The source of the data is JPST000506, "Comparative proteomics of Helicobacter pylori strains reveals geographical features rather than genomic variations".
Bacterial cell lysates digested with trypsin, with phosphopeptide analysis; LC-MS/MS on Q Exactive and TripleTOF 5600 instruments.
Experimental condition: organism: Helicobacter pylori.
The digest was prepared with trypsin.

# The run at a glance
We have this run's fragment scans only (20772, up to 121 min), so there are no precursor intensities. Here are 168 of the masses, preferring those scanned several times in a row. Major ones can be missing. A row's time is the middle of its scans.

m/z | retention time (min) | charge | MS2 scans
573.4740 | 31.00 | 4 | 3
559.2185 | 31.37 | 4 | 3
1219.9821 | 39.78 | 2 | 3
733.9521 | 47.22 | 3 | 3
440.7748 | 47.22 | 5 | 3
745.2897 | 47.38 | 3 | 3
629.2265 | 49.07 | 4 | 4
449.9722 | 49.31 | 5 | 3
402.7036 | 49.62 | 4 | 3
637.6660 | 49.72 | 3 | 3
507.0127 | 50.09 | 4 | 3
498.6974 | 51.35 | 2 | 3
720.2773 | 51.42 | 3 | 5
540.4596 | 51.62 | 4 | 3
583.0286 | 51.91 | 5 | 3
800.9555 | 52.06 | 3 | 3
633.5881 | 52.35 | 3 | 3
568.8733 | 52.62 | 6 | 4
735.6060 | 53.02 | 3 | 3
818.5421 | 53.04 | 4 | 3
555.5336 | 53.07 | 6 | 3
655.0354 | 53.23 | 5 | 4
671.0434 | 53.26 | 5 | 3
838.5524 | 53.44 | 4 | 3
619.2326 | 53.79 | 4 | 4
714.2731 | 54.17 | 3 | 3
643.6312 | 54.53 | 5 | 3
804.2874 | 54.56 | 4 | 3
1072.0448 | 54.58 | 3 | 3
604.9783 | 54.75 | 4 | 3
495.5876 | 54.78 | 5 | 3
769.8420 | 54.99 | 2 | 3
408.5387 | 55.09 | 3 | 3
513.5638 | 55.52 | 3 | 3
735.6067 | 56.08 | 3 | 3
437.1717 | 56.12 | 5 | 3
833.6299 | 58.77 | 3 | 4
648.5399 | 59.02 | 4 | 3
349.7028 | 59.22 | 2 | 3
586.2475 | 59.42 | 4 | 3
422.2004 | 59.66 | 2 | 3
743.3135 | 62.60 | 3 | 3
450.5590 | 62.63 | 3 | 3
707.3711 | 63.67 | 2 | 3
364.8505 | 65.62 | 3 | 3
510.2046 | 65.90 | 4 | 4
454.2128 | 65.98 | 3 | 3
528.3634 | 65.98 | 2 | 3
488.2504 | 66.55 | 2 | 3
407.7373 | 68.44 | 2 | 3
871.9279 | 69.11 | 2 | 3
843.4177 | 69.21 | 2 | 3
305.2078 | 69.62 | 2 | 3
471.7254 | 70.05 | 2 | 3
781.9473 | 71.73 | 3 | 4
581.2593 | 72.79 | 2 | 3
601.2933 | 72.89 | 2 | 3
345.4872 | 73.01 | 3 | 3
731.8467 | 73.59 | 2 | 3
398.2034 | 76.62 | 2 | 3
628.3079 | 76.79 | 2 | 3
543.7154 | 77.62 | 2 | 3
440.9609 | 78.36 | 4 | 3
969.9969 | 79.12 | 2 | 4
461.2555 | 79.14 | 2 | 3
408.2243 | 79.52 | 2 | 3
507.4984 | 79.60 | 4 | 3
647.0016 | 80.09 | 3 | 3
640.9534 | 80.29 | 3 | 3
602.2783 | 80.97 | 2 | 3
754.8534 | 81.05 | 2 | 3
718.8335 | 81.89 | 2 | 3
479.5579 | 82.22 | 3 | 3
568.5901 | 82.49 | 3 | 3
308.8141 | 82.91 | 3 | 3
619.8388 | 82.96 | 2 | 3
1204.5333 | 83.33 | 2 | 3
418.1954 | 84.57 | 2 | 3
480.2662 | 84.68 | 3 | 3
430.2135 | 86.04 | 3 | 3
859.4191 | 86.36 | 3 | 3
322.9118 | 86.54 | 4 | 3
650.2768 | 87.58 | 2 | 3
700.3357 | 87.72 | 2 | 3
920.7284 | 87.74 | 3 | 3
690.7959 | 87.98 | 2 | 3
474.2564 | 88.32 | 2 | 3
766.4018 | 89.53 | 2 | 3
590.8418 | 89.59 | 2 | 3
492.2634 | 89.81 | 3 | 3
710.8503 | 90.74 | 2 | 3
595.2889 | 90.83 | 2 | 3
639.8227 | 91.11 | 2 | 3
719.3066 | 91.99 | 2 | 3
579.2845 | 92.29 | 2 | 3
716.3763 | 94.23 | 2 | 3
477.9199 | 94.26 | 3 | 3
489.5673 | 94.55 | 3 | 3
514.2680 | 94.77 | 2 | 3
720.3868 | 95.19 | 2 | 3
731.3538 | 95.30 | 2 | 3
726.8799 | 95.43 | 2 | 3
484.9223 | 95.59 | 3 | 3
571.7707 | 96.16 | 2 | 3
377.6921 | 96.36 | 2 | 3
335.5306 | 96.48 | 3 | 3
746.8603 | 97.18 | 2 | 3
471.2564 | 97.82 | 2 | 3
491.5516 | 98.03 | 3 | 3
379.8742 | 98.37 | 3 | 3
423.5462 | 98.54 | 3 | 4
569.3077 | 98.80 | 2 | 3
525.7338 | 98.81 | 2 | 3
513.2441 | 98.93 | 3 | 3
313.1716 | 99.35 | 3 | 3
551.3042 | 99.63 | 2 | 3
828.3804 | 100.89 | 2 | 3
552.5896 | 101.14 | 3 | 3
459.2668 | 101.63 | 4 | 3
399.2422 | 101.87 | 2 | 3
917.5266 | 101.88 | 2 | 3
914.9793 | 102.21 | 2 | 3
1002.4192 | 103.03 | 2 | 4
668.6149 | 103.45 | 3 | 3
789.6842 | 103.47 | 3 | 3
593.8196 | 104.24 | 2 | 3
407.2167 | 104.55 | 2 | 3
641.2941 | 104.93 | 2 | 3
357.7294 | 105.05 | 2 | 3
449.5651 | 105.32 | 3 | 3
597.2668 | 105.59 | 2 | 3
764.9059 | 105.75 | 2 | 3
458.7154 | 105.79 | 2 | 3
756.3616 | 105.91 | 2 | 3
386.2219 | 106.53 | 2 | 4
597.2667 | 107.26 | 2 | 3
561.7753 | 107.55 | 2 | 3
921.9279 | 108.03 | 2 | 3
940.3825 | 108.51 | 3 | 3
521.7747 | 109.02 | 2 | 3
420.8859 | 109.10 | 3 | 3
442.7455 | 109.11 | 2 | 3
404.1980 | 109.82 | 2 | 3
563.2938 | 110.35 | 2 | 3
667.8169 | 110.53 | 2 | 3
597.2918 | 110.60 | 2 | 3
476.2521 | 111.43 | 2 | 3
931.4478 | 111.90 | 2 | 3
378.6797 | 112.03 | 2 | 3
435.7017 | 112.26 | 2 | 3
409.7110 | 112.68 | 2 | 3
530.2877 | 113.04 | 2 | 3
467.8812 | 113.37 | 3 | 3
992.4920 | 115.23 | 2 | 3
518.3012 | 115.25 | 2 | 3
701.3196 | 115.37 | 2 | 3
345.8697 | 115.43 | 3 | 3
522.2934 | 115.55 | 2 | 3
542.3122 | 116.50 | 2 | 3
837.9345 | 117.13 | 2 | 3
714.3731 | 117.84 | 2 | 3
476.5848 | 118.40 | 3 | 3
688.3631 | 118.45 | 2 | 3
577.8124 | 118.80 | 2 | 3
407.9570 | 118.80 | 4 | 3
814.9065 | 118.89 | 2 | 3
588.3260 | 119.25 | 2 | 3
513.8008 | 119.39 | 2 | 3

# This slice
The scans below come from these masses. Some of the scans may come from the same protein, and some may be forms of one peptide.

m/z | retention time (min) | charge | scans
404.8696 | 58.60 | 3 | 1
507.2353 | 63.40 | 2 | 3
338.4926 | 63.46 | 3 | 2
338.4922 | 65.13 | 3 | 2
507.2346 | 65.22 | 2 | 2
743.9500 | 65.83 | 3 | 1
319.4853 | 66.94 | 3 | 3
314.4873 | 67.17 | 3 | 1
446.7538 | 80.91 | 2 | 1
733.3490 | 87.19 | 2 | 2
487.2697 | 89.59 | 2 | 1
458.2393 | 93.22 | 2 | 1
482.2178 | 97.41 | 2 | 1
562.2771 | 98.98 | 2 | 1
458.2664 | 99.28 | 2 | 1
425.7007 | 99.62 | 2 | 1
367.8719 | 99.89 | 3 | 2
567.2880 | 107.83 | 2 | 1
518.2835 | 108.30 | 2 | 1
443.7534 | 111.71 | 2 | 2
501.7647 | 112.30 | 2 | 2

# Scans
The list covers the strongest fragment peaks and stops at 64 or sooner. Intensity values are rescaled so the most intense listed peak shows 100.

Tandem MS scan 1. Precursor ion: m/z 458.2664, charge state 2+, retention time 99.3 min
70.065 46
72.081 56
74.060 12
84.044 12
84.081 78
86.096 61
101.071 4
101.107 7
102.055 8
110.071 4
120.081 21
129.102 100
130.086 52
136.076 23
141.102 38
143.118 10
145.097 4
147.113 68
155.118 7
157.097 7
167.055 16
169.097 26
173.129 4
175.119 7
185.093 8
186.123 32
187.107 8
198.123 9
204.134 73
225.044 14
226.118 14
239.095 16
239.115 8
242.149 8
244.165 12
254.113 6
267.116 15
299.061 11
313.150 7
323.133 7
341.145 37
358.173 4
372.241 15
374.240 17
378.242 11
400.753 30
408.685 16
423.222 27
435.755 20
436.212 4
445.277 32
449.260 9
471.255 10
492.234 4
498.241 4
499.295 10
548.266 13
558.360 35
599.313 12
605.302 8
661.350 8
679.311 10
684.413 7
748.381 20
Peptide: DGK(cam)IAGIGK (low, 60%); else (cam)-DGKIAGIGK (very low, 10%)
Too few site-determining ions to place the modification firmly.
Source protein: Urease subunit beta (ureB, P69996), if the peptide is right
Fragment matches for the first candidate: 129.102 y1-18, 84.081 imm(K-17), 204.134 y2, 147.113 y1, 86.096 imm(L/I), 130.086 y1-17, 341.145 b3-17, 558.360 y6, 186.123 y2-18, 445.277 y5, 400.753 y8(2+), 374.240 y4, 372.241 y7(2+), 599.313 b6, 471.255 b4, 449.260 prec-18(2+), 242.149 IAG internal, 187.107 y2-17, 101.107 imm(K), 358.173 b3

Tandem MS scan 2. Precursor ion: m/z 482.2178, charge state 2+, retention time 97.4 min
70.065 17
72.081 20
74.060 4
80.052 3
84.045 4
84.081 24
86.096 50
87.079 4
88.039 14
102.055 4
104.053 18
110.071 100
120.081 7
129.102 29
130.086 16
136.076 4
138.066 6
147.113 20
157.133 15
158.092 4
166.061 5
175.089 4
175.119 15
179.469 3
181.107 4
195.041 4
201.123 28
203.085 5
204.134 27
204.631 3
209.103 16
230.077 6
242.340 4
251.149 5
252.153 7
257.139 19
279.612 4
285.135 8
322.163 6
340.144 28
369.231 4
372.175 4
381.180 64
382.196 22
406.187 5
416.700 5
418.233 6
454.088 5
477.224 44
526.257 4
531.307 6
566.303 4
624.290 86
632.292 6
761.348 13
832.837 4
Peptide: MAHFAC(cam)AR (very high, 99%)
Source protein: Methionine--tRNA ligase (metG, A0ABD7CCK1)
Fragment matches: 110.071 imm(H), 624.290 y5, 381.180 y6(2+), 477.224 y4, 340.144 b3, 257.139 HF-28 internal, 104.053 imm(M), 209.103 AH internal, 175.119 y1, 761.348 y6, 285.135 HF internal, 120.081 imm(F), 416.700 y7(2+), 203.085 b2, 406.187 y3, 181.107 AH-28 internal, 175.089 a2, 158.092 y1-17

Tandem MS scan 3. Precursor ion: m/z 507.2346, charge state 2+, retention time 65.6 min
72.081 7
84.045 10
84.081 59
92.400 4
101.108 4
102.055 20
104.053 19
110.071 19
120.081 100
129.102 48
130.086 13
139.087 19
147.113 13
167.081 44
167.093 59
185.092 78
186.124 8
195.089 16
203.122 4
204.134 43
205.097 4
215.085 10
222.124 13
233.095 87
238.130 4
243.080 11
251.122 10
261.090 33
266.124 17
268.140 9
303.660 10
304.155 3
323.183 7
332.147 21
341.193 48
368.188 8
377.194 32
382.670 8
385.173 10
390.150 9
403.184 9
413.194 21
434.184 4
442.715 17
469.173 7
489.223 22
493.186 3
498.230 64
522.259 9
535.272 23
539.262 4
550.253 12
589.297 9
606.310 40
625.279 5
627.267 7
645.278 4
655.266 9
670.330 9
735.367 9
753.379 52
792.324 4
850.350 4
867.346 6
Peptide: EMFAH(cam)HGK (high, 90%)
Source protein: Urease subunit beta (ureB, P69996)
Fragment matches: 120.081 imm(F), 233.095 a2, 498.230 prec-18(2+), 167.093 HG-28 internal, 84.081 imm(K-17), 753.379 y6, 129.102 y1-18, 341.193 y3, 204.134 y2, 606.310 y5, 261.090 b2, 377.194 y6(2+), 535.272 y4, 413.194 FAH(cam) internal, 332.147 H(cam)H internal, 102.055 a1, 104.053 imm(M), 110.071 imm(H), 266.124 AH(cam) internal, 442.715 y7(2+), 195.089 HG internal, 147.113 y1, 130.086 y1-17, 550.253 FAH(cam)H internal, 243.080 b2-18, 303.660 y5(2+), 84.045 imm(E-18), 655.266 b5-18, 390.150 b3-18, 403.184 AH(cam)H internal, 268.140 y4(2+), 186.124 y2-18, 323.183 y3-18, 434.184 b7(2+), 101.108 imm(K), 792.324 b6-18, 238.130 AH(cam)-28 internal

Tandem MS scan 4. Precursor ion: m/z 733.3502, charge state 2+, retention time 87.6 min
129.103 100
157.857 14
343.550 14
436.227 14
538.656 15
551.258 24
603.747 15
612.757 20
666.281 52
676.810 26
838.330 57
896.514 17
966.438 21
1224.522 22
Peptide: LKEEKGDN(deam)DNFR (very high, 98%)
Source protein: Urease subunit beta (ureB, P69996)
Fragment matches: 838.330 y7, 666.281 y5, 676.810 y11(2+), 551.258 y4, 1224.522 y10, 966.438 y8, 612.757 y10(2+), 603.747 y10-18(2+), 436.227 y3

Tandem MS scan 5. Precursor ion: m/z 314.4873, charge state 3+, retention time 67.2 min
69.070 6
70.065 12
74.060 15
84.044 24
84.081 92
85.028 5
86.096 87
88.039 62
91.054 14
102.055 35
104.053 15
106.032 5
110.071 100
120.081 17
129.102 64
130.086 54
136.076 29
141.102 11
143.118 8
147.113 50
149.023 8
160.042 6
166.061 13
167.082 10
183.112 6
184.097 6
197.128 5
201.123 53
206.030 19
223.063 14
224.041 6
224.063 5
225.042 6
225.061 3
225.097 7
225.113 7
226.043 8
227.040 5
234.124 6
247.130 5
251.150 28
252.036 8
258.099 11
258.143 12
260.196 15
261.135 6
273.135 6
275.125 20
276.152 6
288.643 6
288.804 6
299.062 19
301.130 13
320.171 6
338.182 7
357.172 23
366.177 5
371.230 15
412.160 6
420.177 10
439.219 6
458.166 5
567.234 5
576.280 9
Peptide: DLHHYEK (very high, 98%)
Source protein: Oxygen-independent coproporphyrinogen III oxidase (hemN, O25376)
Fragment matches: 110.071 imm(H), 84.081 imm(K-17), 86.096 imm(L/I), 129.102 y1-18, 88.039 a1, 130.086 y1-17, 201.123 a2, 147.113 y1, 102.055 imm(E), 136.076 imm(Y), 251.150 LH internal, 84.044 imm(E-18), 357.172 y5(2+), 275.125 HH internal, 74.060 y1(2+), 301.130 HY internal, 258.143 y2-18, 576.280 y4, 338.182 a3, 288.643 y4(2+), 439.219 y3, 276.152 y2, 273.135 HY-28 internal, 567.234 HHYE internal, 366.177 b3, 247.130 HH-28 internal

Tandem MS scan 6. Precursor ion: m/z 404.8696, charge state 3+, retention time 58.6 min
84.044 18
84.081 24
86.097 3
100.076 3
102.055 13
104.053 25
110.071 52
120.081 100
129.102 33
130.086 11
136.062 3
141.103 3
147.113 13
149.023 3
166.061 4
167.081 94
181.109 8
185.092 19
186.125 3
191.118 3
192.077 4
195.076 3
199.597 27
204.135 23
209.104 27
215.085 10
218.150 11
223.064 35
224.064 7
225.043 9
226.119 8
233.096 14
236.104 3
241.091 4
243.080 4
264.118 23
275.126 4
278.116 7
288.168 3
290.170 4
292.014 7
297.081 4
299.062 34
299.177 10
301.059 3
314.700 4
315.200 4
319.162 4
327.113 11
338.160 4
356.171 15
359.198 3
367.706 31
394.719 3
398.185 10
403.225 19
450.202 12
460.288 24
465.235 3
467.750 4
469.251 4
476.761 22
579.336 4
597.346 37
Against scan 3, this peptide measures about 199.13 Da heavier. The peaks in common include scan 3's y1. Moved by the same mass, divided by the ion's charge: scan 3's y4(2+) to 367.706 (y6(2+) here), y5(2+) to 403.225 (y7(2+) here), y6(2+) to 476.761 (y8(2+) here).
Peptide: EMFAHHGK(cam)AK (moderate, 70%)
Source protein: Urease subunit beta (ureB, P69996), if the peptide is right
Fragment matches: 120.081 imm(F), 110.071 imm(H), 597.346 y5, 129.102 y1-18, 367.706 y6(2+), 209.104 AH internal, 104.053 imm(M), 460.288 y4, 84.081 imm(K-17), 476.761 y8(2+), 403.225 y7(2+), 84.044 imm(E-18), 356.171 FAH internal, 233.096 a2, 102.055 a1, 147.113 y1, 130.086 y1-17, 218.150 y2, 299.177 y5(2+), 181.109 AH-28 internal, 275.126 HH internal, 243.080 b2-18

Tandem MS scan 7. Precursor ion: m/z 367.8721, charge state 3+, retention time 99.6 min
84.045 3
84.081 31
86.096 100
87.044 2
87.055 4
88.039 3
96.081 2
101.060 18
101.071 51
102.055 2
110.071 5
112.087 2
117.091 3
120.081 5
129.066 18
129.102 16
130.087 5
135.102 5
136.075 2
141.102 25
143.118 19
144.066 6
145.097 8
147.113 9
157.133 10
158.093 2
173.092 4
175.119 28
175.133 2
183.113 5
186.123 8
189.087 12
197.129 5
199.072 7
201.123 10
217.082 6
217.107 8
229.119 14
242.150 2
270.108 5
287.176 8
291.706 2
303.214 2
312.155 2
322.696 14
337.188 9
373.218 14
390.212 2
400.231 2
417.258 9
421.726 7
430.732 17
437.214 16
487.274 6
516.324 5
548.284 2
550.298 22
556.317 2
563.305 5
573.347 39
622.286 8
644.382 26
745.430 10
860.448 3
Peptide: GALDTAGVNKR (very high, 99%)
Source protein: Small ribosomal subunit protein uS12 (rpsL, P0A0X4)
Fragment matches: 86.096 imm(L/I), 101.071 a2, 573.347 y5, 84.081 imm(K-17), 175.119 y1, 644.382 y6, 129.066 b2, 430.732 y8(2+), 373.218 y7(2+), 322.696 y6(2+), 229.119 LD internal, 189.087 DT-28 internal, 201.123 LD-28 internal, 745.430 y7, 417.258 y3, 145.097 TA-28 internal, 287.176 y5(2+), 199.072 DT-18 internal, 421.726 y8-18(2+), 487.274 y9(2+), 217.082 DT internal, 516.324 y4, 87.055 imm(N), 173.092 TA internal, 860.448 y8, 88.039 imm(D), 400.231 y3-17, 303.214 y2, 242.150 b3, 158.093 y1-17, 112.087 imm(R-17), 556.317 y5-17

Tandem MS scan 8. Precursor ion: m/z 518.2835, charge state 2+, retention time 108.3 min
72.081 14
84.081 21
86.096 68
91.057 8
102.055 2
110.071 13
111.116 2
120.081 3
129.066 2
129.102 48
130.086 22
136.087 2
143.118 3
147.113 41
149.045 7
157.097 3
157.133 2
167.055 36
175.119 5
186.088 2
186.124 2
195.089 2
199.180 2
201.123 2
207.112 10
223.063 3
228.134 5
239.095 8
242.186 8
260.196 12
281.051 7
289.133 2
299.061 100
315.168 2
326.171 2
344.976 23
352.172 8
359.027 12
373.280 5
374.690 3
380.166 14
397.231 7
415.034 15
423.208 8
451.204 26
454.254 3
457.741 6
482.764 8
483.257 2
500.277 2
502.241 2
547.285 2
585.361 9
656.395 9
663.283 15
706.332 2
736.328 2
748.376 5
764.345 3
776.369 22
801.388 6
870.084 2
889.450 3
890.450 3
Peptide: AGGGHAPDIIK (very high, 99%)
Source protein: Urease subunit beta (ureB, P69996)
Fragment matches: 86.096 imm(L/I), 129.102 y1-18, 147.113 y1, 451.204 b6, 776.369 b9, 130.086 y1-17, 84.081 imm(K-17), 663.283 b8, 380.166 b5, 110.071 imm(H), 260.196 y2, 585.361 y5, 656.395 y6, 242.186 y2-18, 423.208 a6, 482.764 y10(2+), 352.172 a5, 397.231 y7(2+), 373.280 y3, 748.376 a9, 454.254 y9(2+), 890.450 b10 isotope, 889.450 b10, 326.171 PDI internal, 195.089 GH internal, 129.066 b2, 186.088 b3

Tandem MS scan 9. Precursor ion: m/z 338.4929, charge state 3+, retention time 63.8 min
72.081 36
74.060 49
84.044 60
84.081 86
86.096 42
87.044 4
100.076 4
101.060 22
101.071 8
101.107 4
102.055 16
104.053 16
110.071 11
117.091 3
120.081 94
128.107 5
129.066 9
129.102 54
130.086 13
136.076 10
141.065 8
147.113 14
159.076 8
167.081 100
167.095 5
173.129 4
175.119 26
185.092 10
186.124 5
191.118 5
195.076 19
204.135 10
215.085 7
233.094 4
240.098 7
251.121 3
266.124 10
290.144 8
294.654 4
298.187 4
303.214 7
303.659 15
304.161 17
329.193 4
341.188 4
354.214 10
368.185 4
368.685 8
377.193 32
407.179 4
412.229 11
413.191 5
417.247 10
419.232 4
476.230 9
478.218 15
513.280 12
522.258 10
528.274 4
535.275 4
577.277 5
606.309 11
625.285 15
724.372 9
Same neutral mass as scan 3, at another charge, but 2 min earlier. Shared peaks include that scan's y1, y2, y4, y5, y5(2+) and y6(2+).
Peptide: EMFAH(cam)HGK (low, 55%); else EMFAHH(cam)GK (very low, 20%)
Too few site-determining ions to place the modification firmly.
Source protein: Urease subunit beta (ureB, P69996), if the peptide is right
Fragment matches for the first candidate: 120.081 imm(F), 84.081 imm(K-17), 84.044 imm(E-18), 129.102 y1-18, 74.060 y1(2+), 377.193 y6(2+), 104.053 imm(M), 102.055 a1, 303.659 y5(2+), 147.113 y1, 130.086 y1-17, 606.309 y5, 110.071 imm(H), 204.135 y2, 413.191 FAH(cam) internal, 186.124 y2-18, 233.094 a2, 101.107 imm(K), 535.275 y4

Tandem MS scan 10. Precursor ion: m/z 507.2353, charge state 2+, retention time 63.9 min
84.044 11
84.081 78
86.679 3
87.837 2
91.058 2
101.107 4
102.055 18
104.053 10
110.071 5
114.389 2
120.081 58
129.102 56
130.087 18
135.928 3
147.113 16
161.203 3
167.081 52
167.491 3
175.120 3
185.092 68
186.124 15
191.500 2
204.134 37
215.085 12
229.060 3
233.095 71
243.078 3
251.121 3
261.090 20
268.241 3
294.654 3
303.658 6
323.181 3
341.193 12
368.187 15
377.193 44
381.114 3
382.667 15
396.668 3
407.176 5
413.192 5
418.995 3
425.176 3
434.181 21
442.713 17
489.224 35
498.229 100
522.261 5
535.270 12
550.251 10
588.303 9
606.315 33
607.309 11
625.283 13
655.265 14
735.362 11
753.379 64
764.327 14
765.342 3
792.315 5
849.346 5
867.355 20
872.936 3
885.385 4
Same precursor as scan 3, but 2 min earlier. The peaks in common include scan 3's y2, y3, y4, y5, y5(2+), y6, y6(2+) and y7(2+).
Peptide: EMFAH(cam)HGK (moderate, 75%)
Source protein: Urease subunit beta (ureB, P69996), if the peptide is right
Fragment matches: 498.229 prec-18(2+), 84.081 imm(K-17), 233.095 a2, 753.379 y6, 120.081 imm(F), 129.102 y1-18, 377.193 y6(2+), 204.134 y2, 606.315 y5, 434.181 b7(2+), 261.090 b2, 867.355 b7, 130.087 y1-17, 102.055 a1, 442.713 y7(2+), 147.113 y1, 186.124 y2-18, 655.265 b5-18, 535.270 y4, 341.193 y3, 84.044 imm(E-18), 104.053 imm(M), 550.251 FAH(cam)H internal, 303.658 y5(2+), 110.071 imm(H), 413.192 FAH(cam) internal, 849.346 b7-18, 101.107 imm(K), 323.181 y3-18, 425.176 b7-18(2+), 396.668 b6-18(2+), 243.078 b2-18

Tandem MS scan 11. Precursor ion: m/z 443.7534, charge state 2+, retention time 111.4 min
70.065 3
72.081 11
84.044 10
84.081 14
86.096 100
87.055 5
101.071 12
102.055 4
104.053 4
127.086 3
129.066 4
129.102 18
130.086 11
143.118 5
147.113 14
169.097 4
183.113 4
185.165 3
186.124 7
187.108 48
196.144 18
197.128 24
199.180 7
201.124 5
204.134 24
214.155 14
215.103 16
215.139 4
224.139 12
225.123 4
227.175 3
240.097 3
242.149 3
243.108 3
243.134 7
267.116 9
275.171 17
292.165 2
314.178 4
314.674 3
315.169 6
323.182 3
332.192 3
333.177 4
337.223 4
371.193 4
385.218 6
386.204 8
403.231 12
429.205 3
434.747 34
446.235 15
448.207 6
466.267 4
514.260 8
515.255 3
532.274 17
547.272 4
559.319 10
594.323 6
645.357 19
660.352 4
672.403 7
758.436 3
Peptide: QLLEQAGK (very high, 99%)
Source protein: DUF1104 domain-containing protein (F7218_07565, A0A7K1P2U7)
Fragment matches: 86.096 imm(L/I), 187.108 y2-17, 434.747 prec-18(2+), 204.134 y2, 645.357 y6, 129.102 y1-18, 532.274 y5, 275.171 y3, 147.113 y1, 84.081 imm(K-17), 214.155 a2, 101.071 a1, 224.139 b2-18, 403.231 y4, 130.086 y1-17, 84.044 imm(E-18), 386.204 y4-17, 514.260 y5-18, 199.180 LL-28 internal, 186.124 y2-18, 243.134 LE internal, 385.218 y4-18, 594.323 b5-18, 314.178 y6-18(2+), 225.123 b2-17, 371.193 LEQ internal, 466.267 b4-18, 215.139 LE-28 internal, 337.223 b3-18, 102.055 imm(E), 129.066 AG internal, 323.182 y6(2+), 758.436 y7, 242.149 b2, 227.175 LL internal

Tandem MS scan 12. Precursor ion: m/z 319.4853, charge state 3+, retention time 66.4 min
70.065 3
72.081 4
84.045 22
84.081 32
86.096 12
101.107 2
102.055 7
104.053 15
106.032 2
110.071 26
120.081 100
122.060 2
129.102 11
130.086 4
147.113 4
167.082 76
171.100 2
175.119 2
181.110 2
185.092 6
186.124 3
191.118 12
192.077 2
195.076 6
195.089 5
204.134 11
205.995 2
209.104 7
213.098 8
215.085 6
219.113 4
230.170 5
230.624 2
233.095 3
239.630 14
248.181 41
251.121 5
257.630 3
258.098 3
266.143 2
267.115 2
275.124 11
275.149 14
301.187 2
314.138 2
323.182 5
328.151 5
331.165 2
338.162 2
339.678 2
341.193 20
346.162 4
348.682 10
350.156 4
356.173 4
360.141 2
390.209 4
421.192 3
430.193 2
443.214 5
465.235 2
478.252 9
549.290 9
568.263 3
Relative to scan 3, the neutral mass is about 57.02 Da lighter. Shared peaks include that scan's y1, y2 and y3. Moved by the same mass, divided by the ion's charge: scan 3's y4 to 478.252, y4(2+) to 239.630, y5 to 549.290, y5(2+) to 275.149, y6(2+) to 348.682.
Peptide: EMFAHHGK (very high, 99%)
Source protein: Urease subunit beta (ureB, P69996)
Fragment matches: 120.081 imm(F), 84.081 imm(K-17), 110.071 imm(H), 84.045 imm(E-18), 341.193 y3, 104.053 imm(M), 239.630 y4(2+), 275.149 y5(2+), 191.118 FA-28 internal, 129.102 y1-18, 275.124 HH internal, 204.134 y2, 348.682 y6(2+), 478.252 y4, 549.290 y5, 209.104 AH internal, 102.055 a1, 195.089 HG internal, 323.182 y3-18, 130.086 y1-17, 147.113 y1, 356.173 FAH internal, 346.162 AHH internal, 219.113 FA internal, 350.156 MFA internal, 233.095 a2, 186.124 y2-18, 171.100 y3(2+), 181.110 AH-28 internal, 101.107 imm(K)

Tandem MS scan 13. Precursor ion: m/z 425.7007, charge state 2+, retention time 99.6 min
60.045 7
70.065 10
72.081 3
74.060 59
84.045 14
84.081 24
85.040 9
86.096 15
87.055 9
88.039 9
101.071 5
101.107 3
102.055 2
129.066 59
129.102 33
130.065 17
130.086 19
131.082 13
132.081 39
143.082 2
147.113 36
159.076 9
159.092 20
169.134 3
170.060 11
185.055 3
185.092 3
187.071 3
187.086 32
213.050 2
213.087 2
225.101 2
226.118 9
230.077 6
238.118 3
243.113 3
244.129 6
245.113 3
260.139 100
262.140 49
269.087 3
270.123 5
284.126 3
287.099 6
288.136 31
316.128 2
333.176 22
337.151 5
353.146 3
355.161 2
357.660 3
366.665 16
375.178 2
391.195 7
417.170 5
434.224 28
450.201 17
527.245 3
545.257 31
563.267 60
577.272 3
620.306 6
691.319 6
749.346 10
Peptide: TWQ(deam)TADK (very high, 99%)
Source protein: Urease subunit beta (ureB, P69996)
Fragment matches: 260.139 a2, 563.267 y5, 74.060 a1, 262.140 y2, 147.113 y1, 129.102 y1-18, 545.257 y5-18, 288.136 b2, 434.224 y4, 84.081 imm(K-17), 333.176 y3, 159.092 imm(W), 130.086 y1-17, 366.665 y6-17(2+), 749.346 y6, 88.039 imm(D), 159.076 AD-28 internal, 244.129 y2-18, 270.123 b2-18, 187.071 AD internal, 245.113 y2-17, 101.107 imm(K), 375.178 y6(2+), 316.128 WQ(deam) internal

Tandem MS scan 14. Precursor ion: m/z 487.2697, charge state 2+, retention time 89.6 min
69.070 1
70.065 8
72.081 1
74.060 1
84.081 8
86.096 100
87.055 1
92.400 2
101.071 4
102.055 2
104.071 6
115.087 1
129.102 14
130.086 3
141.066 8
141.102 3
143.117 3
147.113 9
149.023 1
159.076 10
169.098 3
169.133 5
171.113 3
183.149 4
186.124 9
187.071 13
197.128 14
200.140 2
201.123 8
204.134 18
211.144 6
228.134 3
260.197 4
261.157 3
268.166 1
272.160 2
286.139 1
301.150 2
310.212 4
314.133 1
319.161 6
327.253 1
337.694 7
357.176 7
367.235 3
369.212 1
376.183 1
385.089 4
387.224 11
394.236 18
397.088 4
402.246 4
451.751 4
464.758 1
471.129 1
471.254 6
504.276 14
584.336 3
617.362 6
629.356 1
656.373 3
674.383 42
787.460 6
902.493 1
Peptide: ADIGIK(cam)DGK (moderate, 70%)
Source protein: Urease subunit beta (ureB, P69996), if the peptide is right
Fragment matches: 86.096 imm(L/I), 674.383 y6, 204.134 y2, 394.236 y7(2+), 504.276 y4, 129.102 y1-18, 187.071 b2, 159.076 a2, 147.113 y1, 186.124 y2-18, 84.081 imm(K-17), 357.176 b4, 337.694 y6(2+), 617.362 y5, 787.460 y7, 319.161 y3, 471.254 GIK(cam)D internal, 451.751 y8(2+), 130.086 y1-17, 171.113 IG internal, 656.373 y6-18, 143.117 IG-28 internal, 301.150 y3-18, 272.160 a3, 902.493 y8, 286.139 DIG internal

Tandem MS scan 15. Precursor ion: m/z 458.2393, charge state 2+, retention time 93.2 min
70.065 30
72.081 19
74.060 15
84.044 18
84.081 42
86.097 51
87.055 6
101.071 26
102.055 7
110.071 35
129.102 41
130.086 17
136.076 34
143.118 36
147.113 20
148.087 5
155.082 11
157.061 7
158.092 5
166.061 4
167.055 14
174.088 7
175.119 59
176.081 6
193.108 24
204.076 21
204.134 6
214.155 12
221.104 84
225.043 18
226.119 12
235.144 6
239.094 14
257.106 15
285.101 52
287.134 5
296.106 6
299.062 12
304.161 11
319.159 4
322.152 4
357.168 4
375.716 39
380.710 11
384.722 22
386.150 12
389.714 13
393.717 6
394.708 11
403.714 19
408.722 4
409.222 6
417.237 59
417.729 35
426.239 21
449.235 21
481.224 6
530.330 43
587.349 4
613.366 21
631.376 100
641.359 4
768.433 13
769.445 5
Peptide: M(ox)HTLIER (very high, 99%)
Source protein: Phenylalanine--tRNA ligase alpha subunit (pheS, P56146)
Fragment matches: 631.376 y5, 221.104 b2-64, 175.119 y1, 285.101 b2, 86.097 imm(L/I), 530.330 y4, 375.716 y6-18(2+), 110.071 imm(H), 384.722 y6(2+), 613.366 y5-18, 426.239 prec-64(2+), 449.235 prec-18(2+), 84.044 imm(E-18), 257.106 a2, 74.060 imm(T), 768.433 y6, 386.150 b3, 304.161 y2, 102.055 imm(E), 481.224 b4-18, 287.134 y2-17, 158.092 y1-17, 322.152 b3-64

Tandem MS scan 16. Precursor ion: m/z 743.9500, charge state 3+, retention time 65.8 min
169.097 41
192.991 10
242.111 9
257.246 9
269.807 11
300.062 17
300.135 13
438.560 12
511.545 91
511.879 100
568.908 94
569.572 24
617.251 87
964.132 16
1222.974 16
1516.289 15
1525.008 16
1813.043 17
Peptide: no reliable match

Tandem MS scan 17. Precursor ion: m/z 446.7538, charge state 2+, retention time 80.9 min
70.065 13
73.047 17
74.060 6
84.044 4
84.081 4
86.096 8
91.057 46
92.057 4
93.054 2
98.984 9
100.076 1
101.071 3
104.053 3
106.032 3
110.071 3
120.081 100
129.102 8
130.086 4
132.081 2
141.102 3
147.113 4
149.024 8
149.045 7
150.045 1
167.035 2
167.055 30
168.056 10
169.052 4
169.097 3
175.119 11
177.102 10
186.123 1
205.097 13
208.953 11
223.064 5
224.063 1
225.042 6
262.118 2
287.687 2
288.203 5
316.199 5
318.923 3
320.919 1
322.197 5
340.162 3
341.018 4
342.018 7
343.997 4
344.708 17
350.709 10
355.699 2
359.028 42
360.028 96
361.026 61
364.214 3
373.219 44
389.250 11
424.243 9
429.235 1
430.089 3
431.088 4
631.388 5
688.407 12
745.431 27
Peptide: FGGGK(cam)TLR (high, 90%)
Source protein: Urease subunit beta (ureB, P69996)
Fragment matches: 120.081 imm(F), 373.219 y7(2+), 745.431 y7, 344.708 y6(2+), 205.097 b2, 688.407 y6, 389.250 y3, 175.119 y1, 177.102 a2, 86.096 imm(L/I), 74.060 imm(T), 631.388 y5, 316.199 y5(2+), 288.203 y2, 364.214 y7-18(2+), 287.687 y4(2+), 262.118 b3

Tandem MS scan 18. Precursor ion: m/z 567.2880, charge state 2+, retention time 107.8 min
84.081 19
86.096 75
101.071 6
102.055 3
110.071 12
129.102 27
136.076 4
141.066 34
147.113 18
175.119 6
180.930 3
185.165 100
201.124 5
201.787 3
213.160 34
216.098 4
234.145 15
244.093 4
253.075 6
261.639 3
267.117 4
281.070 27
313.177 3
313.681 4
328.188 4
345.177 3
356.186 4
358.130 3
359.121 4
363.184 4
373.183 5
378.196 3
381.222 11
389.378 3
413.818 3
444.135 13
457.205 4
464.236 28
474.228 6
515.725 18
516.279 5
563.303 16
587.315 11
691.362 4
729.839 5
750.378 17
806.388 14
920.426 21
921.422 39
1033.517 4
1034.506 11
Peptide: VLDN(deam)QVTESK (high, 95%)
Source protein: Aminodeoxyfutalosine synthase (mqnE_1, A0AAD1G3H0)
Fragment matches: 185.165 a2, 86.096 imm(L/I), 921.422 y8, 213.160 b2, 464.236 y4, 129.102 y1-18, 84.081 imm(K-17), 147.113 y1, 563.303 y5, 234.145 y2, 806.388 y7, 1034.506 y9, 101.071 imm(Q), 201.124 VT internal, 363.184 y3, 691.362 y6, 216.098 N(deam)Q-28 internal, 244.093 N(deam)Q internal, 359.121 DN(deam)Q internal, 328.188 b3, 345.177 y3-18, 102.055 imm(E)

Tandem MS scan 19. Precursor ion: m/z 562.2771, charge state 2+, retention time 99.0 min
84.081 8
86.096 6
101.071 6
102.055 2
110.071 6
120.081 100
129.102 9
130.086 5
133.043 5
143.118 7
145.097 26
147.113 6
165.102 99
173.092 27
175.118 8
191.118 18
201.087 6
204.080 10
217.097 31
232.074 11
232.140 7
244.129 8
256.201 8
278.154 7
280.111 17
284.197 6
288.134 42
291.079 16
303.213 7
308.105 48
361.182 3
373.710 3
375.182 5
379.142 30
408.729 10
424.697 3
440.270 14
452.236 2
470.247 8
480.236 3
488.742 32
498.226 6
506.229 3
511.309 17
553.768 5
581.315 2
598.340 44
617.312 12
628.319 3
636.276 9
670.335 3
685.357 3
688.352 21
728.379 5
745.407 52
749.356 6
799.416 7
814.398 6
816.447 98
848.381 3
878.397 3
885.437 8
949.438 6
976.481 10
Peptide: FC(cam)AFSAHRK (very high, 99%)
Source protein: Aminodeoxyfutalosine synthase (mqnE_1, A0AAD1G3H0)
Fragment matches: 120.081 imm(F), 816.447 y7, 745.407 y6, 308.105 b2, 598.340 y5, 488.742 y8(2+), 379.142 b3, 280.111 a2, 511.309 y4, 440.270 y3, 232.074 C(cam)A internal, 204.080 C(cam)A-28 internal, 408.729 y7(2+), 976.481 y8, 129.102 y1-18, 84.081 imm(K-17), 303.213 y2, 799.416 y7-17, 110.071 imm(H), 147.113 y1, 728.379 y6-17, 133.043 imm(C(cam)), 130.086 y1-17, 553.768 prec-17(2+), 452.236 SAHR internal, 581.315 y5-17

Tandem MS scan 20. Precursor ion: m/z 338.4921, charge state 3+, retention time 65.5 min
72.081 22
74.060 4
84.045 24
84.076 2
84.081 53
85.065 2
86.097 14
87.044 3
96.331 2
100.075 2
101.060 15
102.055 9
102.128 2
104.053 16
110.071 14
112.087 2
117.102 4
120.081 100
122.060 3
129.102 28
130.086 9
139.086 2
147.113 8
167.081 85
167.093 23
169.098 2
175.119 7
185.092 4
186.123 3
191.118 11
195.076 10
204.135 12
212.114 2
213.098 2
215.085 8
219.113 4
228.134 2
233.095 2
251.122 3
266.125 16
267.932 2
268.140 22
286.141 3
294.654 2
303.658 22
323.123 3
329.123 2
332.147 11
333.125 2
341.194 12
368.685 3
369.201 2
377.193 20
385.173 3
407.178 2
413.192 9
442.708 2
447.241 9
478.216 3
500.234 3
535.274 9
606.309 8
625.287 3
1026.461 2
The same neutral mass as scan 3, in a different charge state and at about the same time. Shared peaks include that scan's y2, y3, y4, y4(2+), y5, y5(2+), y6(2+) and y7(2+).
Peptide: EMFAH(cam)HGK (moderate, 75%)
Source protein: Urease subunit beta (ureB, P69996), if the peptide is right
Fragment matches: 120.081 imm(F), 84.081 imm(K-17), 129.102 y1-18, 84.045 imm(E-18), 303.658 y5(2+), 268.140 y4(2+), 377.193 y6(2+), 104.053 imm(M), 110.071 imm(H), 204.135 y2, 341.194 y3, 102.055 a1, 413.192 FAH(cam) internal, 535.274 y4, 130.086 y1-17, 147.113 y1, 606.309 y5, 74.060 y1(2+), 186.123 y2-18, 233.095 a2, 442.708 y7(2+)

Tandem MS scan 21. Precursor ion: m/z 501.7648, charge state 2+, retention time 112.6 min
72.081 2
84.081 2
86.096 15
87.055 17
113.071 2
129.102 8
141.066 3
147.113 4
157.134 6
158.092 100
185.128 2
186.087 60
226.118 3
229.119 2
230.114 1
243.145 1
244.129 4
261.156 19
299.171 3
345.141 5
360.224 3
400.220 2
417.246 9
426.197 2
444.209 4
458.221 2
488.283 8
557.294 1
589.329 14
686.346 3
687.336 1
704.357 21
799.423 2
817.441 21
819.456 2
Peptide: (cam)-GALDTAGVNK (moderate, 70%)
Source protein: Small ribosomal subunit protein uS12 (rpsL, P0A0X4), if the peptide is right
Fragment matches: 158.092 a2, 186.087 b2, 817.441 y8, 704.357 y7, 261.156 y2, 87.055 a1, 86.096 imm(L/I), 589.329 y6, 417.246 y4, 129.102 y1-18, 488.283 y5, 157.134 AL-28 internal, 345.141 DTAG internal, 244.129 y2-17, 147.113 y1, 299.171 b3, 686.346 y7-18, 360.224 y3, 400.220 y4-17, 84.081 imm(K-17), 229.119 LD internal, 72.081 imm(V), 185.128 AL internal, 799.423 y8-18, 230.114 TAG internal, 243.145 y2-18, 687.336 y7-17

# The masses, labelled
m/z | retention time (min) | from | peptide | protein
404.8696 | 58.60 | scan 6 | EMFAHHGK(cam)AK (uncertain) | ureB, if the peptide is right
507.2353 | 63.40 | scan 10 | EMFAH(cam)HGK (uncertain) | ureB, if the peptide is right
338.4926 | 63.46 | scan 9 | EMFAH(cam)HGK (uncertain) | ureB, if the peptide is right
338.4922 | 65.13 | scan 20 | EMFAH(cam)HGK (uncertain) | ureB, if the peptide is right
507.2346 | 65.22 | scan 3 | EMFAH(cam)HGK | ureB
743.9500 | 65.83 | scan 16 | not assigned | -
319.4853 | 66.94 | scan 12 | EMFAHHGK | ureB
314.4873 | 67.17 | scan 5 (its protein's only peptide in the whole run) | DLHHYEK | hemN (rests on one peptide)
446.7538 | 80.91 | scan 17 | FGGGK(cam)TLR | ureB
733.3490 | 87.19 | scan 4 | LKEEKGDN(deam)DNFR | ureB
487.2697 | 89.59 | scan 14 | ADIGIK(cam)DGK (uncertain) | ureB, if the peptide is right
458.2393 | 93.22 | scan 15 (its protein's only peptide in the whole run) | M(ox)HTLIER | pheS (rests on one peptide)
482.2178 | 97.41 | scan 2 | MAHFAC(cam)AR | metG
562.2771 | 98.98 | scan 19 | FC(cam)AFSAHRK | Aminodeoxyfutalosine synthase (A0AAD1G3H0)
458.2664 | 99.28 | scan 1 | DGK(cam)IAGIGK (uncertain) | ureB, if the peptide is right
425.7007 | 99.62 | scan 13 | TWQ(deam)TADK | ureB
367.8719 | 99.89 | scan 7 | GALDTAGVNKR | rpsL
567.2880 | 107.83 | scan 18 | VLDN(deam)QVTESK | Aminodeoxyfutalosine synthase (A0AAD1G3H0)
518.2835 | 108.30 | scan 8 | AGGGHAPDIIK | ureB
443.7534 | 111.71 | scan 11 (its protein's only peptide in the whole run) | QLLEQAGK | DUF1104 domain-containing protein (A0A7K1P2U7) (rests on one peptide)
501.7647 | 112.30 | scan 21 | (cam)-GALDTAGVNK (uncertain) | rpsL, if the peptide is right

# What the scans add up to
- Scans 3, 4, 8, 12, 13 and 17: 5 peptides of Urease subunit beta (ureB, P69996). These scans cover residues 45-52, 278-288, 376-382, 390-401 and 477-484 of its 569 residues. Scans 1, 6, 9, 10, 14 and 20 may belong here too.
- Scans 18 and 19: 2 peptides of Aminodeoxyfutalosine synthase (mqnE_1, A0AAD1G3H0). These scans cover residues 21-30 and 79-87 of its 374 residues.